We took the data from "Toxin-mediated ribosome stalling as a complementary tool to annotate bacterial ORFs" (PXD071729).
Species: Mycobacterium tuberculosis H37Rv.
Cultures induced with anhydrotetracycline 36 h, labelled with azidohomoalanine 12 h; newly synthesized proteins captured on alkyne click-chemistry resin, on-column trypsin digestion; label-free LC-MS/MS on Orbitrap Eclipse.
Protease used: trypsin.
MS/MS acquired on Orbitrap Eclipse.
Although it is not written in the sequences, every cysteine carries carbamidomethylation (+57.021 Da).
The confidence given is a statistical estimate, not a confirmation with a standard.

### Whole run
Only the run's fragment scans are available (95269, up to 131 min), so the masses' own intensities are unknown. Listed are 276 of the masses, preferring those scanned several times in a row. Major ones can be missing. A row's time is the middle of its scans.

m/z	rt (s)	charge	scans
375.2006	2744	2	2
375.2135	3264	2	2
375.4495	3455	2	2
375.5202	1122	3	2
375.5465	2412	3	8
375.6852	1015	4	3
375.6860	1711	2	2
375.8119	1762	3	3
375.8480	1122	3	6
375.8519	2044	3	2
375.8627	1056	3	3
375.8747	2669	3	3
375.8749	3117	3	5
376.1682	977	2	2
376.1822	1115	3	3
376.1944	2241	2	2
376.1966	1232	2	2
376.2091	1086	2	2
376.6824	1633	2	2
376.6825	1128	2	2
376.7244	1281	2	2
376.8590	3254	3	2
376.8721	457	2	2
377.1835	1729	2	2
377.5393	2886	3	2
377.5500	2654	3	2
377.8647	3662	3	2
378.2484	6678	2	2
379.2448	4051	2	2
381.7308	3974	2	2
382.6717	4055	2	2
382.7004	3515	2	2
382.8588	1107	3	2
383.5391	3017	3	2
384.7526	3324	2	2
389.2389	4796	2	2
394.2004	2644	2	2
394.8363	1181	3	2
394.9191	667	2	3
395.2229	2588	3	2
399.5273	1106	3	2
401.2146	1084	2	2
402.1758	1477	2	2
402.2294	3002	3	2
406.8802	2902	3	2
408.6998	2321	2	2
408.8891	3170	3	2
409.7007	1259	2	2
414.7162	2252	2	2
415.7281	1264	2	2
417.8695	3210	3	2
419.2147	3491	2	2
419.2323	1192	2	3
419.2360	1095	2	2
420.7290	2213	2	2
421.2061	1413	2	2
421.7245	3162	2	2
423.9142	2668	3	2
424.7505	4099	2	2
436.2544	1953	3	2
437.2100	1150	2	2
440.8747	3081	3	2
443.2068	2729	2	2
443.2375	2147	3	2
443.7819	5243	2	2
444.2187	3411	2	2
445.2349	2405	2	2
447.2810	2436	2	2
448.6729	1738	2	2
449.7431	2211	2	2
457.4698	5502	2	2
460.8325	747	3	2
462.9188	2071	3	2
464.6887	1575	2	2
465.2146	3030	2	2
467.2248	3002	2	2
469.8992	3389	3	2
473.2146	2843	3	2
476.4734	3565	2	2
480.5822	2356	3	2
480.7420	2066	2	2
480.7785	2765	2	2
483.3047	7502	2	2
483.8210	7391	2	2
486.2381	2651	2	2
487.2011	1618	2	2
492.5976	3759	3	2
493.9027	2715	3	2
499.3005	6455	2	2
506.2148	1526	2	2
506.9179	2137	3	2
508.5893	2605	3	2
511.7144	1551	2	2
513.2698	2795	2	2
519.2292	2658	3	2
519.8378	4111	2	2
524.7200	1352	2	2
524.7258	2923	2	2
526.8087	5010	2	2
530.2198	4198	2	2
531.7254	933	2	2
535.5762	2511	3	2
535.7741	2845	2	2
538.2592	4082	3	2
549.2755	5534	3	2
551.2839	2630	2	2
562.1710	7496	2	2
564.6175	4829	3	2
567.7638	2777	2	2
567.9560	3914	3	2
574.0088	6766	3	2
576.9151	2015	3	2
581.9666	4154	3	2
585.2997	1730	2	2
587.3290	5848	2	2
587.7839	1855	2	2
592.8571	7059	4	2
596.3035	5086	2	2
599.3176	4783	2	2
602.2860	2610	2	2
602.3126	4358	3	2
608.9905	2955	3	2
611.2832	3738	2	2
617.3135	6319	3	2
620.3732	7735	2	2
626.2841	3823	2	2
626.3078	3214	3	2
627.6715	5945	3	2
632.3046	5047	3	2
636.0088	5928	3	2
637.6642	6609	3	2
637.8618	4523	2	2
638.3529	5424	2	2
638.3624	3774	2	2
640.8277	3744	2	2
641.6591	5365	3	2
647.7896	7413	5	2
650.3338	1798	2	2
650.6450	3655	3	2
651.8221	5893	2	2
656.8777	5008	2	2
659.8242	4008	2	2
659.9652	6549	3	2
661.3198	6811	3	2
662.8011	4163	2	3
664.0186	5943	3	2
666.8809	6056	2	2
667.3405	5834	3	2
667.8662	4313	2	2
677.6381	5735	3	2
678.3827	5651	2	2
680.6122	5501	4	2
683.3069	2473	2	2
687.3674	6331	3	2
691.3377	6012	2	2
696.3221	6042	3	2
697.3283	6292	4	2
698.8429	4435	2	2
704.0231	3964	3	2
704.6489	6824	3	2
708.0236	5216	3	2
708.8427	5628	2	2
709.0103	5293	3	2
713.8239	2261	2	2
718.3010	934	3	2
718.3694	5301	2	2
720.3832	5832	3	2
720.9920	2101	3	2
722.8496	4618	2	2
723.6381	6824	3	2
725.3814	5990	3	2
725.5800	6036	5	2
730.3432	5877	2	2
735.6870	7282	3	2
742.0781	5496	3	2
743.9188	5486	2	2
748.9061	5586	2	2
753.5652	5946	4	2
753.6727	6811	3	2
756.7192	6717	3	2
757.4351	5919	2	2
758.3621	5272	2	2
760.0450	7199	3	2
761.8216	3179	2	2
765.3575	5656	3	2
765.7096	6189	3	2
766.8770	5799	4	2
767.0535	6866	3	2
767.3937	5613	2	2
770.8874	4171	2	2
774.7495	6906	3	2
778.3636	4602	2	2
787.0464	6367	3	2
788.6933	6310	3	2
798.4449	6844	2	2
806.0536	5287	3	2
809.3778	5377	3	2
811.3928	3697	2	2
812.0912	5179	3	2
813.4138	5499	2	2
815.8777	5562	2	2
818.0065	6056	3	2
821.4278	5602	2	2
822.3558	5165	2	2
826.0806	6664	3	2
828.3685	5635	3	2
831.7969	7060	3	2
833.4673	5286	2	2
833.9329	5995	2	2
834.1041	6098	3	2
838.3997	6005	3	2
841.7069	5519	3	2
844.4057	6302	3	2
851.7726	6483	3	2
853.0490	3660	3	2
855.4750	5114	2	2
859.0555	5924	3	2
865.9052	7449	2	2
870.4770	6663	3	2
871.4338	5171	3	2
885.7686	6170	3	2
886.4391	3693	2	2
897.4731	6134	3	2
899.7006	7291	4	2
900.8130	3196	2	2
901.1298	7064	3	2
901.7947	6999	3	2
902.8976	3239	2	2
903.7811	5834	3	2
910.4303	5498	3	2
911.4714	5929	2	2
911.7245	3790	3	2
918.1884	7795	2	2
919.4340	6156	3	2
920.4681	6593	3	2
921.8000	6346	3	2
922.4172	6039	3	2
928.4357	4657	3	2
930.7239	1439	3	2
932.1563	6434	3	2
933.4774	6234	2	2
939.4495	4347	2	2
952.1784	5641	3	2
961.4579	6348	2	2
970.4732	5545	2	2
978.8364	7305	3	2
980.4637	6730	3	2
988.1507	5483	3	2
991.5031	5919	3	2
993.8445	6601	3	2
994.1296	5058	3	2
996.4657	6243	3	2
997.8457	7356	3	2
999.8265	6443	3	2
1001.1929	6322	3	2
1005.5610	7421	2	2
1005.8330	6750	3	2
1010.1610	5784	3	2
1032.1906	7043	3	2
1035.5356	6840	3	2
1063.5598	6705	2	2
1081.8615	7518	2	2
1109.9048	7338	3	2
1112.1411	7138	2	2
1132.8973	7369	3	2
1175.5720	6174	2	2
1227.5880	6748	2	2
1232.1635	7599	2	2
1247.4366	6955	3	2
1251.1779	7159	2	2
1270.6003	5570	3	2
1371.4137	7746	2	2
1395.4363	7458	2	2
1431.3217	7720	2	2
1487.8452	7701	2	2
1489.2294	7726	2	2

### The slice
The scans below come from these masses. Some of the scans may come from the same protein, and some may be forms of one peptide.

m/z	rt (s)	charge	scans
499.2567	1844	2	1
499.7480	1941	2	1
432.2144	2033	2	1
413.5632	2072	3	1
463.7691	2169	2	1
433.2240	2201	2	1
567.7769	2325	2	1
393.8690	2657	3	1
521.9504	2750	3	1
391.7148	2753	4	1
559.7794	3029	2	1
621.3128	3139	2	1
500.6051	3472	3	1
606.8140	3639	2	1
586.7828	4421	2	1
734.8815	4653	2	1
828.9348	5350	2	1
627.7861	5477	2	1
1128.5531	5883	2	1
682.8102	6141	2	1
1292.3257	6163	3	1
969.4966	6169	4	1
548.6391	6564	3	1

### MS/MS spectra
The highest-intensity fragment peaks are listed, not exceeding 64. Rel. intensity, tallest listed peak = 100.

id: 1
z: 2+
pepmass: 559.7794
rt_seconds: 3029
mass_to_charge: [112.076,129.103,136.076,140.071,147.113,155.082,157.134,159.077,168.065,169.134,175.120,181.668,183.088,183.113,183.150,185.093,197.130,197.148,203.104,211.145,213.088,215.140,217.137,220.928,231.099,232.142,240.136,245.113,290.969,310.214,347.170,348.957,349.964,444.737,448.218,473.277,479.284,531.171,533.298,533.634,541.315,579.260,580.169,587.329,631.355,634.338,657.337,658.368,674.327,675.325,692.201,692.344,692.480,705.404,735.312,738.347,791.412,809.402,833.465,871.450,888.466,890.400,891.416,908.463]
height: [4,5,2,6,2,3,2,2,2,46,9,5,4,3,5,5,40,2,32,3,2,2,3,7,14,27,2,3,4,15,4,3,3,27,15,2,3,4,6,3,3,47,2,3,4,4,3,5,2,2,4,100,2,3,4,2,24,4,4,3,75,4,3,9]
Ranking:
  TEPVIMTDGR (near certain)
Annotation:
175.120: y1 +R
232.142: y2 +G
347.170: y3 +D
448.218: y4 +T
579.260: y5 +M
692.344: y6 +I
791.412: y7 +V
888.466: y8 +P
444.737: y8++
231.099: b2 +TE
674.327: y6-H2O
213.088: b2-H2O
203.104: a2
169.134: int(PV-CO)
197.130: int(PV)
310.214: int(PVI)

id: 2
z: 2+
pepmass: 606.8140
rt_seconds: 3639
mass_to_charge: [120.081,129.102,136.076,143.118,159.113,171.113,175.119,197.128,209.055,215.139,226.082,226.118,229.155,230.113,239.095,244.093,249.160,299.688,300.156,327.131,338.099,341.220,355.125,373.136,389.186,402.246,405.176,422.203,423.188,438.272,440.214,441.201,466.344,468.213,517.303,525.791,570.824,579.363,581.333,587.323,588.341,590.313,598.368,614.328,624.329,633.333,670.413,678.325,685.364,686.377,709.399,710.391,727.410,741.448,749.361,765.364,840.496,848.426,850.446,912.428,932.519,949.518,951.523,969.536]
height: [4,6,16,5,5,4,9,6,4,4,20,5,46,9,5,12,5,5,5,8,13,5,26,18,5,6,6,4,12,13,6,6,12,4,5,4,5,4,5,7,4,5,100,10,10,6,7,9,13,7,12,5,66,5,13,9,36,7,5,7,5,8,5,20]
Ranking:
  ENEIEPVNIR (near certain)
Annotation:
175.119: y1 +R
402.246: y3 +NI
598.368: y5 +PV
299.688: y5++
727.410: y6 +E
840.496: y7 +I
969.536: y8 +E
244.093: b2 +EN
373.136: b3 +E
709.399: y6-H2O
951.523: y8-H2O
226.082: b2-H2O
355.125: b3-H2O
468.213: b4-H2O
197.128: int(PV)
440.214: int(EPVN)

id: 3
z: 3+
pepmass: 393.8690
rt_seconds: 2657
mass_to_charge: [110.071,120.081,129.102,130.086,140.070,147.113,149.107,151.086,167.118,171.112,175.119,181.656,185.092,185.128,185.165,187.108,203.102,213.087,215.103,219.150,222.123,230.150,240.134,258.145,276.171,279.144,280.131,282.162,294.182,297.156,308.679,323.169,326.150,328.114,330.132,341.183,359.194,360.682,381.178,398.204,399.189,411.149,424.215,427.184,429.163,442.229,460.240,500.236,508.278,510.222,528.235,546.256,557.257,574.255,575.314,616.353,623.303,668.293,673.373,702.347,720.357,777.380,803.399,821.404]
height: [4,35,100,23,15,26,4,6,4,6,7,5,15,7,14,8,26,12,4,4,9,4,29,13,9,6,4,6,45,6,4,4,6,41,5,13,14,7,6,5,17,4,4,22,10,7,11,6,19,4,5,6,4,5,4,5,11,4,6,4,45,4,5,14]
Ranking:
  TEKTPDDVFK (near certain)
Annotation:
147.113: y1 +K
294.182: y2 +F
508.278: y4 +DV
623.303: y5 +D
720.357: y6 +P
360.682: y6++
821.404: y7 +T
359.194: b3 +TEK
460.240: b4 +T
129.102: y1-H2O
130.086: y1-NH3
276.171: y2-H2O
702.347: y6-H2O
803.399: y7-H2O
213.087: b2-H2O
341.183: b3-H2O
442.229: b4-H2O
203.102: a2
187.108: int(DV-CO)
215.103: int(DV)
230.150: int(KT)
240.134: int(EK-H2O)
258.145: int(EK)
328.114: int(PDD)
330.132: int(DDV)
427.184: int(PDDV)
429.163: int(TPDD)
574.255: int(PDDVF)
120.081: imm F

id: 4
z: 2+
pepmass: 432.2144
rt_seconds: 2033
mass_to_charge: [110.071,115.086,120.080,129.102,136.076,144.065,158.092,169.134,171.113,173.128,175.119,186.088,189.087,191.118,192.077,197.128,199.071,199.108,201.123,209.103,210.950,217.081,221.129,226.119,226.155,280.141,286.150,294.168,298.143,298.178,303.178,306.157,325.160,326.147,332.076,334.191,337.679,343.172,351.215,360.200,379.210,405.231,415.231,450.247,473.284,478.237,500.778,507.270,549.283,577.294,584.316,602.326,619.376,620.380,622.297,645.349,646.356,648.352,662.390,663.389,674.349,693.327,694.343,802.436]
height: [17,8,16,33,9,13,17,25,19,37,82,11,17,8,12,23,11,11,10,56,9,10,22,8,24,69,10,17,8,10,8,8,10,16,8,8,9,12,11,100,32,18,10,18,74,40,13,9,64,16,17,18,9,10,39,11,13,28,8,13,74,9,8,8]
Ranking: unassigned
Part of the spectrum fits: AHAVAGDAELGQR (3+, m/z 432.22): y1 175.119, b2 209.103, b3 280.141, y2 303.178, y3 360.200, b4 379.210, b5 450.247, y4 473.284, b6 507.270, y5 602.326, b7 622.297, b8 693.327

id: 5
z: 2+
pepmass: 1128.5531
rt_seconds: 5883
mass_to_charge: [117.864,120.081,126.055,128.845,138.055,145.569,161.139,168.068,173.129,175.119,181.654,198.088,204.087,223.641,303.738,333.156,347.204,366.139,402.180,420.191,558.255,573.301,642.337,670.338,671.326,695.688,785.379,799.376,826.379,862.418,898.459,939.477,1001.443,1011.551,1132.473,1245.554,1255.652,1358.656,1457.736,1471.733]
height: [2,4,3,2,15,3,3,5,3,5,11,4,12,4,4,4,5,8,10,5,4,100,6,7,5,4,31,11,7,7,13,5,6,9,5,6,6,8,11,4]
Ranking:
  GFQSIHESDMLLLPDPETAR (near certain)
Annotation:
175.119: y1 +R
347.204: y3 +TA
573.301: y5 +PE
785.379: y7 +PD
898.459: y8 +L
1011.551: y9 +L
1255.652: y11 +ML
1457.736: y13 +SD
862.418: y15++ +HE
333.156: b3 +GFQ
420.191: b4 +S
670.338: b6 +IH
799.376: b7 +E
1001.443: b9 +SD
1132.473: b10 +M
1245.554: b11 +L
1358.656: b12 +L
1471.733: b13 +L
402.180: b4-H2O
642.337: a6
120.081: imm F

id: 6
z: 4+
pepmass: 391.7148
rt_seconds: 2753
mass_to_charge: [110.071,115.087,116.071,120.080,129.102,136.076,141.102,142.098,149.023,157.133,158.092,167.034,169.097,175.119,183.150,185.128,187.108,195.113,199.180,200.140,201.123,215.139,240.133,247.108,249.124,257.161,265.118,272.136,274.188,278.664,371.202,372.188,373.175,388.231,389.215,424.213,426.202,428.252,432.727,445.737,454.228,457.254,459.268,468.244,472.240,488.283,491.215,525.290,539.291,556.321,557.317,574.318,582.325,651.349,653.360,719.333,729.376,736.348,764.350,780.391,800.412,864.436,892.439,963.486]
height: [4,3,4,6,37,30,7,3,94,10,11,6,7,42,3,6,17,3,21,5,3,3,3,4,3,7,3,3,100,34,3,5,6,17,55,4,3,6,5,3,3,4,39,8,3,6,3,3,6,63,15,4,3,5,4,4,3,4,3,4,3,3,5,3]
Ranking:
  LAKDEKVEYVDVR (near certain)
Annotation:
175.119: y1 +R
274.188: y2 +V
389.215: y3 +D
195.113: y3++
488.283: y4 +V
651.349: y5 +Y
780.391: y6 +E
185.128: b2 +LA
428.252: b4 +KD
457.254: b8++
158.092: y1-NH3
257.161: y2-NH3
371.202: y3-H2O
372.188: y3-NH3
157.133: a2
373.175: int(KDE)
472.240: int(DEKV)
136.076: imm Y

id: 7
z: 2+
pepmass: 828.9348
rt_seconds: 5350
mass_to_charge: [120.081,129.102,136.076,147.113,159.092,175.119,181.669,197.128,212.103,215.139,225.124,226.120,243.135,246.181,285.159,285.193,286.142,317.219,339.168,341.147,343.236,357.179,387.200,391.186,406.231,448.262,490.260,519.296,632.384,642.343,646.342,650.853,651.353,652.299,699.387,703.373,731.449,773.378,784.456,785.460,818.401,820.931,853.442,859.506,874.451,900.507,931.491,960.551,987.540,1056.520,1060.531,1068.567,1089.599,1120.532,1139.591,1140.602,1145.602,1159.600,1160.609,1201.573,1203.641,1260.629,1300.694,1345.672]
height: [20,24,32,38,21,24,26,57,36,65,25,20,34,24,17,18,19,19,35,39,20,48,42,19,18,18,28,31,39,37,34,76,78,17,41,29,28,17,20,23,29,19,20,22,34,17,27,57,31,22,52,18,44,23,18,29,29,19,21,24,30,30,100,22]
Ranking:
  ELNPNETQVLAMAVK (near certain)
Annotation:
147.113: y1 +K
246.181: y2 +V
317.219: y3 +A
448.262: y4 +M
519.296: y5 +A
632.384: y6 +L
731.449: y7 +V
859.506: y8 +Q
960.551: y9 +T
1089.599: y10 +E
1203.641: y11 +N
1300.694: y12 +P
650.853: y12++
243.135: b2 +EL
357.179: b3 +N
129.102: y1-H2O
642.343: y12-NH3++
225.124: b2-H2O
339.168: b3-H2O
215.139: a2
341.147: int(PNE)
651.353: y12++ 13C
Likely interfering peptide: IAGGVDSALDIGVVDEK (2+, m/z 829.44): y3 391.186, y6 646.342, y8 874.451, y9 987.540, y11 1145.602, y12 1260.629

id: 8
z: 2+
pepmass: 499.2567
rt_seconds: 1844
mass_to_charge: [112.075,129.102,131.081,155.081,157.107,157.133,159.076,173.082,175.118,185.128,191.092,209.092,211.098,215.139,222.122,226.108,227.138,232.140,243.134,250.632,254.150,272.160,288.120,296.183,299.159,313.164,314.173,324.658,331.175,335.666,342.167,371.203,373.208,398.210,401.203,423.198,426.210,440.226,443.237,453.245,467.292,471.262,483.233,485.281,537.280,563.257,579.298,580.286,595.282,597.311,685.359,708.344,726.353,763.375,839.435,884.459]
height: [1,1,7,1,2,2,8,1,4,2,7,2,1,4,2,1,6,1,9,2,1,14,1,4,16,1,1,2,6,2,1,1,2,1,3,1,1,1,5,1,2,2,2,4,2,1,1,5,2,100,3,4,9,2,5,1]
Ranking:
  SALEPGPNGR (near certain)
Annotation:
175.118: y1 +R
232.140: y2 +G
443.237: y4 +PN
250.632: y5++ +G
597.311: y6 +P
299.159: y6++
726.353: y7 +E
839.435: y8 +L
159.076: b2 +SA
272.160: b3 +L
401.203: b4 +E
157.107: y1-H2O
426.210: y4-NH3
483.233: y5-NH3
580.286: y6-NH3
708.344: y7-H2O
254.150: b3-H2O
131.081: a2
373.208: a4
155.081: int(PG)
157.133: int(AL-CO)
185.128: int(AL)
215.139: int(LE-CO)
243.134: int(LE)
314.173: int(ALE)
423.198: int(PGPNG)

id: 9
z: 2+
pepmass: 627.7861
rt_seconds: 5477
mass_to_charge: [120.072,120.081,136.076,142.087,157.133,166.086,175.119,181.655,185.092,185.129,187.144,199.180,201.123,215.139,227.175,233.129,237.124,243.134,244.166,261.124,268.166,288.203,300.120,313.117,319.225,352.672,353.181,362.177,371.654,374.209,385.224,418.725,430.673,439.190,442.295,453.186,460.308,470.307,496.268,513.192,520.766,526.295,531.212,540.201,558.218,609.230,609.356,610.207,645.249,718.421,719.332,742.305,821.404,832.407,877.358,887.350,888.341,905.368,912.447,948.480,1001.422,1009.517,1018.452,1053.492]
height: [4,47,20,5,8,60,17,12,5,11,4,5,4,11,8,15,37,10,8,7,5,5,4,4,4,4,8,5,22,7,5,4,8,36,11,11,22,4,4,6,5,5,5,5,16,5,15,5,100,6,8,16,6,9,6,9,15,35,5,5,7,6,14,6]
Ranking:
  SPDSSGNPYLAF (near certain)
Annotation:
166.086: y1 +F
237.124: y2 +A
185.092: b2 +SP
300.120: b3 +D
531.212: b6 +SSG
645.249: b7 +N
742.305: b8 +P
905.368: b9 +Y
1018.452: b10 +L
513.192: b6-H2O
887.350: b9-H2O
888.341: b9-NH3
1001.422: b10-NH3
157.133: int(LA-CO)
185.129: int(LA)
233.129: int(PY-CO)
261.124: int(PY)
374.209: int(PYL)
558.218: int(PDSSGN)
120.081: imm F
136.076: imm Y

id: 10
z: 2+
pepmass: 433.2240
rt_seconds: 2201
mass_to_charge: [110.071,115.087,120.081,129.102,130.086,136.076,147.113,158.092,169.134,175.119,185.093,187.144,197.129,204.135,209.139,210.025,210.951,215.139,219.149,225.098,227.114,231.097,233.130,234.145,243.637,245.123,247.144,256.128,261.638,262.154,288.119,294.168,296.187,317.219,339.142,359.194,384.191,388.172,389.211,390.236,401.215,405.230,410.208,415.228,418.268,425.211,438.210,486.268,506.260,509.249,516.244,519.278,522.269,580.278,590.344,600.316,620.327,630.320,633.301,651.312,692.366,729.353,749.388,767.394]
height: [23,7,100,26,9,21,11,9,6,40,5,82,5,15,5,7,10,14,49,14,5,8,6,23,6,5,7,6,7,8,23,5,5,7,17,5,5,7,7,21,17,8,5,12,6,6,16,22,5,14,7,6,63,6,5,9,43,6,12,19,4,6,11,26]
Ranking:
  TLEPYSR (near certain)
Annotation:
175.119: y1 +R
262.154: y2 +S
425.211: y3 +Y
522.269: y4 +P
261.638: y4++
651.312: y5 +E
215.139: b2 +TL
158.092: y1-NH3
245.123: y2-NH3
633.301: y5-H2O
197.129: b2-H2O
187.144: a2
136.076: imm Y

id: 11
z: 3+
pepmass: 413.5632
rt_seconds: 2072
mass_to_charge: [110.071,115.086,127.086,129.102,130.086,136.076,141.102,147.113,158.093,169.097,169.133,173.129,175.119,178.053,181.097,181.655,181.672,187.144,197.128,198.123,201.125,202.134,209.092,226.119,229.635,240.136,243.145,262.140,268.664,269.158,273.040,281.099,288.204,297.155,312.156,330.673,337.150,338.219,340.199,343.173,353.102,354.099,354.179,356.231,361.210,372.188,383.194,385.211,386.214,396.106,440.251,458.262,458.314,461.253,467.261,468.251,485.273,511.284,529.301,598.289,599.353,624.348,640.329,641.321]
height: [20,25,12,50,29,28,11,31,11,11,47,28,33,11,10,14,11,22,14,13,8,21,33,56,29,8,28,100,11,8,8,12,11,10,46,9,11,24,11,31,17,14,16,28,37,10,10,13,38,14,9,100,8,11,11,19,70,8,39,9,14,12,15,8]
Ranking:
  NKIEPQAPVDK (near certain)
Annotation:
147.113: y1 +K
262.140: y2 +D
361.210: y3 +V
458.262: y4 +P
229.635: y4++
529.301: y5 +A
243.145: b2 +NK
356.231: b3 +I
485.273: b4 +E
129.102: y1-H2O
130.086: y1-NH3
440.251: y4-H2O
511.284: y5-H2O
640.329: y6-NH3
226.119: b2-NH3
338.219: b3-H2O
467.261: b4-H2O
468.251: b4-NH3
141.102: int(AP-CO)
169.097: int(AP)
169.133: int(PV-CO)
197.128: int(PV)
297.155: int(PQA)
312.156: int(PVD)
383.194: int(APVD)

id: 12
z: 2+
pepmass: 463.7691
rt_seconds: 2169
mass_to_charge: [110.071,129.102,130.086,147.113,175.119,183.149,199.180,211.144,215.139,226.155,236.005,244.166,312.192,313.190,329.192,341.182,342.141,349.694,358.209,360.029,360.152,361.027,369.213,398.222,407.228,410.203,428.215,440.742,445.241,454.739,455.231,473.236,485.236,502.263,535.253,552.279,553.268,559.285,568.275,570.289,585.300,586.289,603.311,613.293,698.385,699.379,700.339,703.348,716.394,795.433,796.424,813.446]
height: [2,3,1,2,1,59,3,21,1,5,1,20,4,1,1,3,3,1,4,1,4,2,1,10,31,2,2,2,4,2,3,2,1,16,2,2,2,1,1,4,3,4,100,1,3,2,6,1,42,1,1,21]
Ranking:
  IPITGSNPK (near certain)
Annotation:
147.113: y1 +K
244.166: y2 +P
358.209: y3 +N
445.241: y4 +S
502.263: y5 +G
603.311: y6 +T
716.394: y7 +I
813.446: y8 +P
407.228: y8++
211.144: b2 +IP
129.102: y1-H2O
130.086: y1-NH3
226.155: y2-H2O
341.182: y3-NH3
428.215: y4-NH3
485.236: y5-NH3
585.300: y6-H2O
586.289: y6-NH3
698.385: y7-H2O
349.694: y7-H2O++
795.433: y8-H2O
796.424: y8-NH3
398.222: y8-H2O++
183.149: a2
215.139: int(IT)
312.192: int(PIT)
360.152: int(TGSN)
369.213: int(PITG)
570.289: int(PITGSN)

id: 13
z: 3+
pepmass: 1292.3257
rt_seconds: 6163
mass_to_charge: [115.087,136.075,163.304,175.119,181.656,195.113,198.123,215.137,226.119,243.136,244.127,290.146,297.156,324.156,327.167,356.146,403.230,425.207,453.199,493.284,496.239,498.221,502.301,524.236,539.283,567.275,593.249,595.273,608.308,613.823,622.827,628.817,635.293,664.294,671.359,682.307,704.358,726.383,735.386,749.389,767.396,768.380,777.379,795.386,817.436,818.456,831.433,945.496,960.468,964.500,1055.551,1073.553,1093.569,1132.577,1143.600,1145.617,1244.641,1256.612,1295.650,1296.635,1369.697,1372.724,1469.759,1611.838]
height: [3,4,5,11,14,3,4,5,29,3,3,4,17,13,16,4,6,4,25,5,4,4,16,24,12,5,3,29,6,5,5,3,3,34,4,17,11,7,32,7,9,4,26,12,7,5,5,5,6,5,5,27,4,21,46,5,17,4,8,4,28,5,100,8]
Ranking:
  IEPQAPVDKDLYELPPEEAASIPQTPTQLSDVIDR (very likely)
Annotation:
175.119: y1 +R
290.146: y2 +D
403.230: y3 +I
502.301: y4 +V
704.358: y6 +SD
817.436: y7 +L
945.496: y8 +Q
1143.600: y10 +PT
1244.641: y11 +T
622.827: y11++
1372.724: y12 +Q
1469.759: y13 +P
735.386: y13++
1132.577: y21++
243.136: b2 +IE
539.283: b5 +PQA
1093.569: b10
1369.697: b12 +LY
1611.838: b14 +EL
613.823: y11-H2O++
726.383: y13-H2O++
215.137: a2
195.113: int(PP)
198.123: int(PQ-CO)
226.119: int(PQ)
244.127: int(DK)
297.156: int(PQA)
324.156: int(PPE)
327.167: int(PQT)
356.146: int(PEE)
453.199: int(PPEE)
498.221: int(PEEAA)
524.236: int(PPEEA)
595.273: int(PPEEAA)
608.308: int(PQAPVD)
136.075: imm Y

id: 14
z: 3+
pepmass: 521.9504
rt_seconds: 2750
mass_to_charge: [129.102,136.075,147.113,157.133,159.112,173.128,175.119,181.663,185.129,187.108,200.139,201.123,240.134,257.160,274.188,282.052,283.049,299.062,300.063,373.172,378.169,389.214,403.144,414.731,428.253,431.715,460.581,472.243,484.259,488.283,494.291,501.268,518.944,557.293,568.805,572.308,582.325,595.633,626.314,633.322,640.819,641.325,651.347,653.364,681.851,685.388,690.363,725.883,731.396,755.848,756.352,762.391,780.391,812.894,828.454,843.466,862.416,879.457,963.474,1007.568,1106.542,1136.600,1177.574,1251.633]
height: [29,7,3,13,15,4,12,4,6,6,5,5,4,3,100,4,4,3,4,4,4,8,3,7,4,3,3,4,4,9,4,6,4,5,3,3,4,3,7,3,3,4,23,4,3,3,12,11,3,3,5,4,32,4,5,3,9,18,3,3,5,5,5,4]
The same neutral mass as scan 6, at another charge and at about the same time. Shared peaks include that scan's b2, b4, y1, y2, y3, y4, y5 and y6.
Ranking:
  LAKDEKVEYVDVR (near certain)
Annotation:
175.119: y1 +R
274.188: y2 +V
389.214: y3 +D
488.283: y4 +V
651.347: y5 +Y
780.391: y6 +E
879.457: y7 +V
1136.600: y9 +EK
568.805: y9++
1251.633: y10 +D
626.314: y10++
690.363: y11++ +K
460.581: y11+++
725.883: y12++ +A
484.259: y12+++
185.129: b2 +LA
428.253: b4 +KD
557.293: b5 +E
685.388: b6 +K
257.160: y2-NH3
431.715: y7-NH3++
681.851: y11-NH3++
157.133: a2
200.139: int(AK)
373.172: int(KDE)
378.169: int(YVD)
472.243: int(DEKV)
501.268: int(KDEK)
136.075: imm Y

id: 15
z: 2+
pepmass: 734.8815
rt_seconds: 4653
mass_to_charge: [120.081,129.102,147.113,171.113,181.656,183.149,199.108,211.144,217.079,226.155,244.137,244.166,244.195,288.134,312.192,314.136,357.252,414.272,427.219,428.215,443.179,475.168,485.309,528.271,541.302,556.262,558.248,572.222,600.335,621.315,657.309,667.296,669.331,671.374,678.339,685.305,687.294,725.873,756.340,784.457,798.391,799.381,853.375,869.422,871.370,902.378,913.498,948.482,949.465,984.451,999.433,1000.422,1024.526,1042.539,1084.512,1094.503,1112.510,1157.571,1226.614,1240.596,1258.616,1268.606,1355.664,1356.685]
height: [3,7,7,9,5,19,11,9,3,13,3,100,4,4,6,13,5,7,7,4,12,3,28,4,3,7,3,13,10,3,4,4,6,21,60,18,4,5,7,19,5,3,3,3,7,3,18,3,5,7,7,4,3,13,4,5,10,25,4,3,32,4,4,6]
Ranking:
  LPTDEELADAGLPK (near certain)
Annotation:
147.113: y1 +K
244.166: y2 +P
357.252: y3 +L
414.272: y4 +G
485.309: y5 +A
600.335: y6 +D
671.374: y7 +A
784.457: y8 +L
913.498: y9 +E
1042.539: y10 +E
1157.571: y11 +D
1258.616: y12 +T
1355.664: y13 +P
678.339: y13++
211.144: b2 +LP
312.192: b3 +T
427.219: b4 +D
556.262: b5 +E
685.305: b6 +E
798.391: b7 +L
869.422: b8 +A
984.451: b9 +D
1112.510: b11 +AG
129.102: y1-H2O
226.155: y2-H2O
1024.526: y10-H2O
1240.596: y12-H2O
669.331: y13-H2O++
667.296: b6-H2O
1094.503: b11-H2O
183.149: a2
657.309: a6
1084.512: a11
725.873: precursor-H2O++
171.113: int(GL)
199.108: int(PT)
314.136: int(PTD)
443.179: int(PTDE)
475.168: int(TDEE)
572.222: int(PTDEE)

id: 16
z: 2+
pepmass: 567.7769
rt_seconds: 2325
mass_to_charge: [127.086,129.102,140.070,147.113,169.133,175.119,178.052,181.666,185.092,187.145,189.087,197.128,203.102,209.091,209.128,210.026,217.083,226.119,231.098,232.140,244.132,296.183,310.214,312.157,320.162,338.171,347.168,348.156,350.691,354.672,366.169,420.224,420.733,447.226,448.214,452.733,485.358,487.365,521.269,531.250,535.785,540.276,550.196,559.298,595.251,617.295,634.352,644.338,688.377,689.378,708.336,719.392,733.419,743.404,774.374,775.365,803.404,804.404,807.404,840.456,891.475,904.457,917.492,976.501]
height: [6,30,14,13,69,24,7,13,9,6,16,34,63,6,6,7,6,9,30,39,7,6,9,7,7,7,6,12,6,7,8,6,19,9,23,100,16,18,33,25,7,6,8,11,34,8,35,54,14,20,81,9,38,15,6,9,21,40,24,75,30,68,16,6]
Compared with scan 1, this peptide measures about 15.99 Da heavier. The peaks in common include that scan's b2, y1, y2, y3 and y4. Moved by the same mass, divided by the ion's charge: that scan's y5 to 595.251, y6 to 708.336, y7 to 807.404, y8 to 904.457, y8++ to 452.733.
Ranking:
  TEPVIM(ox)TDGR (near certain)
Annotation:
175.119: y1 +R
232.140: y2 +G
347.168: y3 +D
448.214: y4 +T
595.251: y5 +M(ox)
708.336: y6 +I
354.672: y6++
807.404: y7 +V
904.457: y8 +P
452.733: y8++
231.098: b2 +TE
531.250: y5-CH4SO
644.338: y6-CH4SO
743.404: y7-CH4SO
840.456: y8-CH4SO
420.733: y8-CH4SO++
203.102: a2
310.214: int(PVI)

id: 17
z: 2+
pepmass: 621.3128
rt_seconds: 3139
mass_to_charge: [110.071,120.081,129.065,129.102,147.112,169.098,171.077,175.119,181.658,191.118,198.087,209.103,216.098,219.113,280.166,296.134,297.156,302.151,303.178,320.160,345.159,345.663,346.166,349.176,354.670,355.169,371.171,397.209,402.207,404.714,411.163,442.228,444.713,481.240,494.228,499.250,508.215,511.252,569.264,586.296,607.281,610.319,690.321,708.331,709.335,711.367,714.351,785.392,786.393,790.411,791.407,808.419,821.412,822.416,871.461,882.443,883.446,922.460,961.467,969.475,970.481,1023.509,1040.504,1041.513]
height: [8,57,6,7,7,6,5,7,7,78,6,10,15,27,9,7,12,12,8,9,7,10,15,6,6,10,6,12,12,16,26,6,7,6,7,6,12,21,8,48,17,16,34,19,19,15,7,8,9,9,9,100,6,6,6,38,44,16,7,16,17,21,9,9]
Ranking:
  AFTNPTVNSYK (near certain)
Annotation:
147.112: y1 +K
397.209: y3 +SY
511.252: y4 +N
610.319: y5 +V
711.367: y6 +T
808.419: y7 +P
404.714: y7++
922.460: y8 +N
1023.509: y9 +T
219.113: b2 +AF
320.160: b3 +T
129.102: y1-H2O
494.228: y4-NH3
790.411: y7-H2O
302.151: b3-H2O
714.351: b7-NH3
191.118: a2
198.087: int(TN-H2O)
216.098: int(TN)
499.250: int(PTVNS)
120.081: imm F
791.407: y7-H2O 13C

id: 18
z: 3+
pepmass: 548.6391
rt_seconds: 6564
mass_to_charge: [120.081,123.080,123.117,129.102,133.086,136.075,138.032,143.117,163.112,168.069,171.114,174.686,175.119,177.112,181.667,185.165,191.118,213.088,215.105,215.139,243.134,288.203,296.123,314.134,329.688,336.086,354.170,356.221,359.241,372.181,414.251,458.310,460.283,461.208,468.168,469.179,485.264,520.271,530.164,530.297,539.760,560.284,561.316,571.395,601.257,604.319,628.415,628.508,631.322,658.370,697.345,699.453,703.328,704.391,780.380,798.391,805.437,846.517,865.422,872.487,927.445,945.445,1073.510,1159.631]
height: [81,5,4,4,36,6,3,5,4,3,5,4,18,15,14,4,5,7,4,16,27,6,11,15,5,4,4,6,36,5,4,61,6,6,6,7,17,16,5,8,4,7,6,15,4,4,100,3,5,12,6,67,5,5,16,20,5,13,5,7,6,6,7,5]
Ranking:
  IELEPDTFAGLVALR (near certain)
Annotation:
175.119: y1 +R
288.203: y2 +L
359.241: y3 +A
458.310: y4 +V
571.395: y5 +L
628.415: y6 +G
699.453: y7 +A
846.517: y8 +F
1159.631: y11 +PDT
243.134: b2 +IE
356.221: b3 +L
485.264: b4 +E
697.345: b6 +PD
798.391: b7 +T
945.445: b8 +F
1073.510: b10 +AG
780.380: b7-H2O
927.445: b8-H2O
215.139: a2
143.117: int(GL-CO)
171.114: int(GL)
213.088: int(PD)
296.123: int(PDT-H2O)
314.134: int(PDT)
120.081: imm F

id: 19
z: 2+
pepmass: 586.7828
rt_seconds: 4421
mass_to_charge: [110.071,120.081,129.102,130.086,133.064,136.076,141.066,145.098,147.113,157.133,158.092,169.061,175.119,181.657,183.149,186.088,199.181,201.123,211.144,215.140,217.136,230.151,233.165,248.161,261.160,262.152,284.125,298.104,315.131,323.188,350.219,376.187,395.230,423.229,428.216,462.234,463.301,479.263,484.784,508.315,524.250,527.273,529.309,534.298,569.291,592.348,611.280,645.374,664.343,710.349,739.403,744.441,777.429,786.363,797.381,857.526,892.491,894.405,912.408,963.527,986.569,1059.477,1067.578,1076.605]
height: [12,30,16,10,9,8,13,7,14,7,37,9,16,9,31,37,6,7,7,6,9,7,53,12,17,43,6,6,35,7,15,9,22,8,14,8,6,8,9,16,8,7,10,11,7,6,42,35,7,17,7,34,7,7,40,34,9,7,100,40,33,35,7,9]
Ranking:
  IFDSVSFDSR (near certain)
Annotation:
175.119: y1 +R
262.152: y2 +S
524.250: y4 +FD
611.280: y5 +S
710.349: y6 +V
797.381: y7 +S
912.408: y8 +D
1059.477: y9 +F
261.160: b2 +IF
376.187: b3 +D
158.092: y1-NH3
894.405: y8-H2O
233.165: a2
120.081: imm F

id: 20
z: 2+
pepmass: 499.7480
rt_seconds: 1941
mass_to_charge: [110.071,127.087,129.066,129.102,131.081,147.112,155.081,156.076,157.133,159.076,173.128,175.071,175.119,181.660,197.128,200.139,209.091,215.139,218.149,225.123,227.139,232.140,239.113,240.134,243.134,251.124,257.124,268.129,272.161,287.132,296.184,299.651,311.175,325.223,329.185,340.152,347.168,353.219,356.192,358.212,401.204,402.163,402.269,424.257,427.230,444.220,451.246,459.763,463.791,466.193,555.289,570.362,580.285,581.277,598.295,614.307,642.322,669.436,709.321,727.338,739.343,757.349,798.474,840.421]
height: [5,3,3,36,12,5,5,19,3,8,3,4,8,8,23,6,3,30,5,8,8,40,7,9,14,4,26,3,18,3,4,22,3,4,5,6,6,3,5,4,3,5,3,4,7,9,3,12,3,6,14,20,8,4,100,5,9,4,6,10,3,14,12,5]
Compared with scan 8, this peptide measures about 0.98 Da heavier. Recurring here: scan 8's b2, b3, b4, y1 and y2. Shifted by that mass, divided by the ion's charge: that scan's y4 to 444.220, y5++ to 251.124, y6 to 598.295, y6++ to 299.651, y7 to 727.338.
Ranking:
  SALEPGPN(deam)GR (near certain)
Annotation:
175.119: y1 +R
232.140: y2 +G
347.168: y3 +N(deam)
444.220: y4 +P
251.124: y5++ +G
598.295: y6 +P
299.651: y6++
727.338: y7 +E
840.421: y8 +L
159.076: b2 +SA
272.161: b3 +L
401.204: b4 +E
709.321: y7-H2O
131.081: a2

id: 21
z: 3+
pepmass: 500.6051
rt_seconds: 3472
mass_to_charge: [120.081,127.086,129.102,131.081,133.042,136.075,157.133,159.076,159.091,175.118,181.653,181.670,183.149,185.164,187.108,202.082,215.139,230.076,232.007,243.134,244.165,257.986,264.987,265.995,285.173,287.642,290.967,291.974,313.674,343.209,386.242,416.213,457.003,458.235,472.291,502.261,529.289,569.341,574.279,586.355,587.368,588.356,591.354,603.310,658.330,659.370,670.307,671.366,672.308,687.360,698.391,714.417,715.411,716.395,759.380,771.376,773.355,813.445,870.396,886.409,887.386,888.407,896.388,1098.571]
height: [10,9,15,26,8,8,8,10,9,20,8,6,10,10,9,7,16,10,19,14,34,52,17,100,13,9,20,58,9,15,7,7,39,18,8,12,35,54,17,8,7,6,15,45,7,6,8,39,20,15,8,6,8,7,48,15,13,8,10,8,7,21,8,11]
Compared with scan 12, the neutral mass is about 573.27 Da heavier. Shared peaks include scan 12's y2, y5, y6, y7 and y8.
Ranking:
  SACVRIPITGSNPK (near certain)
Annotation:
244.165: y2 +PK
502.261: y5 +GSN
603.310: y6 +T
716.395: y7 +I
813.445: y8 +P
591.354: y11++ +VRI
671.366: y12++ +C
159.076: b2 +SA
574.279: b5 +CVR
287.642: b5++
687.360: b6 +I
129.102: y1-H2O
698.391: y7-H2O
131.081: a2
659.370: a6
133.042: imm C(cam)
Likely interfering peptide: LETEWPAR (2+, m/z 501.26): y1 175.118, b2 243.134, y3 343.209, y4 529.289, y5 658.330, y6 759.380

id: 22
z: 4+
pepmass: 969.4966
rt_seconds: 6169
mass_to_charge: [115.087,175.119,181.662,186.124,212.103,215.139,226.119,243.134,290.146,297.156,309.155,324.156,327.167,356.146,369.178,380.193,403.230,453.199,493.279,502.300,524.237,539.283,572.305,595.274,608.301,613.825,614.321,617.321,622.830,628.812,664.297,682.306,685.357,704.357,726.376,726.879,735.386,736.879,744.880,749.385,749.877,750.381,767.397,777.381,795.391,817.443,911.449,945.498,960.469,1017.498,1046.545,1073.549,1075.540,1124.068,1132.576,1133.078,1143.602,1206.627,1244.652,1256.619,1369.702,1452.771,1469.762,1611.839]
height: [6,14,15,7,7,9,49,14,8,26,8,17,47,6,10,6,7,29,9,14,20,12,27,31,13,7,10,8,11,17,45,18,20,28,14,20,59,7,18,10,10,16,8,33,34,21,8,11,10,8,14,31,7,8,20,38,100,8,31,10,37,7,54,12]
The same neutral mass as scan 13, at another charge and at about the same time. Shared peaks include scan 13's y7, y8, y10, y11, y11++, y13, y13++ and y21++.
Ranking:
  IEPQAPVDKDLYELPPEEAASIPQTPTQLSDVIDR (near certain)
Annotation:
175.119: y1 +R
290.146: y2 +D
403.230: y3 +I
502.300: y4 +V
617.321: y5 +D
704.357: y6 +S
817.443: y7 +L
945.498: y8 +Q
1046.545: y9 +T
1143.602: y10 +P
572.305: y10++
1244.652: y11 +T
622.830: y11++
1469.762: y13 +PQ
735.386: y13++
1132.576: y21++
243.134: b2 +IE
539.283: b5 +PQA
1206.627: b11
1369.702: b12 +Y
685.357: b12++
749.877: b13++ +E
1611.839: b14 +L
613.825: y11-H2O++
614.321: y11-NH3++
726.376: y13-H2O++
726.879: y13-NH3++
1124.068: y21-NH3++
1075.540: b10-H2O
215.139: a2
226.119: int(PQ)
297.156: int(PQA)
309.155: int(PQT-H2O)
324.156: int(PPE)
327.167: int(PQT)
356.146: int(PEE)
453.199: int(PPEE)
493.279: int(PQAPV)
524.237: int(PPEEA)
595.274: int(PPEEAA)
608.301: int(PQAPVD)
750.381: b13++ 13C
1133.078: y21++ 13C

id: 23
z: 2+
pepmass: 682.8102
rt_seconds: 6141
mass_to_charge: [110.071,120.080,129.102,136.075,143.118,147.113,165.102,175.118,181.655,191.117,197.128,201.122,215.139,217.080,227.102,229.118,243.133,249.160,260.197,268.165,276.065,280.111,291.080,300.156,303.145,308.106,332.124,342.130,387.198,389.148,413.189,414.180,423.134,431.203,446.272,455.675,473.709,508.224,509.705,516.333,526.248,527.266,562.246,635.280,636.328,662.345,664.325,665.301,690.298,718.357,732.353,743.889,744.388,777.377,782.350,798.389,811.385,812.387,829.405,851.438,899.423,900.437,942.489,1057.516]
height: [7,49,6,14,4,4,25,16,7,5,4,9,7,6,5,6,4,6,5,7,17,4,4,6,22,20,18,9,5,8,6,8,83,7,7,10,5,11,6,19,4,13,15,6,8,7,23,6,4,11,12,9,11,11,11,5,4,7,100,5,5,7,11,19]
Ranking:
  FCDLPGIMQHF (near certain)
Annotation:
303.145: y2 +HF
431.203: y3 +Q
562.246: y4 +M
732.353: y6 +GI
829.405: y7 +P
942.489: y8 +L
1057.516: y9 +D
308.106: b2 +FC
423.134: b3 +D
690.298: b6 +LPG
414.180: y3-NH3
812.387: y7-NH3
280.111: a2
201.122: int(DL-CO)
229.118: int(DL)
268.165: int(LPG)
276.065: int(CD)
389.148: int(CDL)
527.266: int(PGIMQ)
664.325: int(PGIMQH)
110.071: imm H
120.080: imm F

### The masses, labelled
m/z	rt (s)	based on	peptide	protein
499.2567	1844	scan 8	SALEPGPNGR	DUF5593 domain-containing protein (A0A045KE21)
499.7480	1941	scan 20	SALEPGPN(deam)GR	DUF5593 domain-containing protein (A0A045KE21)
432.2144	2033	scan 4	not assigned	-
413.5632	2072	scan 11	NKIEPQAPVDK	glnA1
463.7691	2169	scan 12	IPITGSNPK	glnA1
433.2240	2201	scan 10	TLEPYSR	glnA1
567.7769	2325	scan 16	TEPVIM(ox)TDGR	DUF5593 domain-containing protein (A0A045KE21)
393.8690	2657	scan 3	TEKTPDDVFK	glnA1
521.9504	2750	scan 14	LAKDEKVEYVDVR	glnA1
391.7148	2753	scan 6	LAKDEKVEYVDVR	glnA1
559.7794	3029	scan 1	TEPVIMTDGR	DUF5593 domain-containing protein (A0A045KE21)
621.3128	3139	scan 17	AFTNPTVNSYK	glnA1
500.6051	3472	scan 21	SACVRIPITGSNPK	glnA1
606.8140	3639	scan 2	ENEIEPVNIR	glnA1
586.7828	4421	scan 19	IFDSVSFDSR	glnA1
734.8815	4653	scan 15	LPTDEELADAGLPK	DUF5593 domain-containing protein (A0A045KE21)
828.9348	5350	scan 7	ELNPNETQVLAMAVK	DUF5593 domain-containing protein (A0A045KE21)
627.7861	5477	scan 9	SPDSSGNPYLAF	glnA1
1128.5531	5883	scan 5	GFQSIHESDMLLLPDPETAR	glnA1
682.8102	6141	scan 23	FCDLPGIMQHF	glnA1
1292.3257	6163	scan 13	IEPQAPVDKDLYELPPEEAASIPQTPTQLSDVIDR	glnA1
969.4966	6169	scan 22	IEPQAPVDKDLYELPPEEAASIPQTPTQLSDVIDR	glnA1
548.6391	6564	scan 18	IELEPDTFAGLVALR	DUF5593 domain-containing protein (A0A045KE21)

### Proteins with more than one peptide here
- Scans 1, 7, 8, 15, 16, 18 and 20: 5 peptides of DUF5593 domain-containing protein (A4S10_03817, A0A045KE21). These scans cover residues 70-79, 144-158, 187-196 and 311-339 of its 345 residues.
- Scans 2, 3, 5, 6, 9, 10, 11, 12, 13, 14, 17, 19, 21, 22 and 23: 13 peptides of Glutamine synthetase (glnA1, P9WN39). These scans cover residues 2-35, 60-79, 100-106, 138-147, 318-328, 348-361, 369-380, 393-429 and 457-466 of its 478 residues.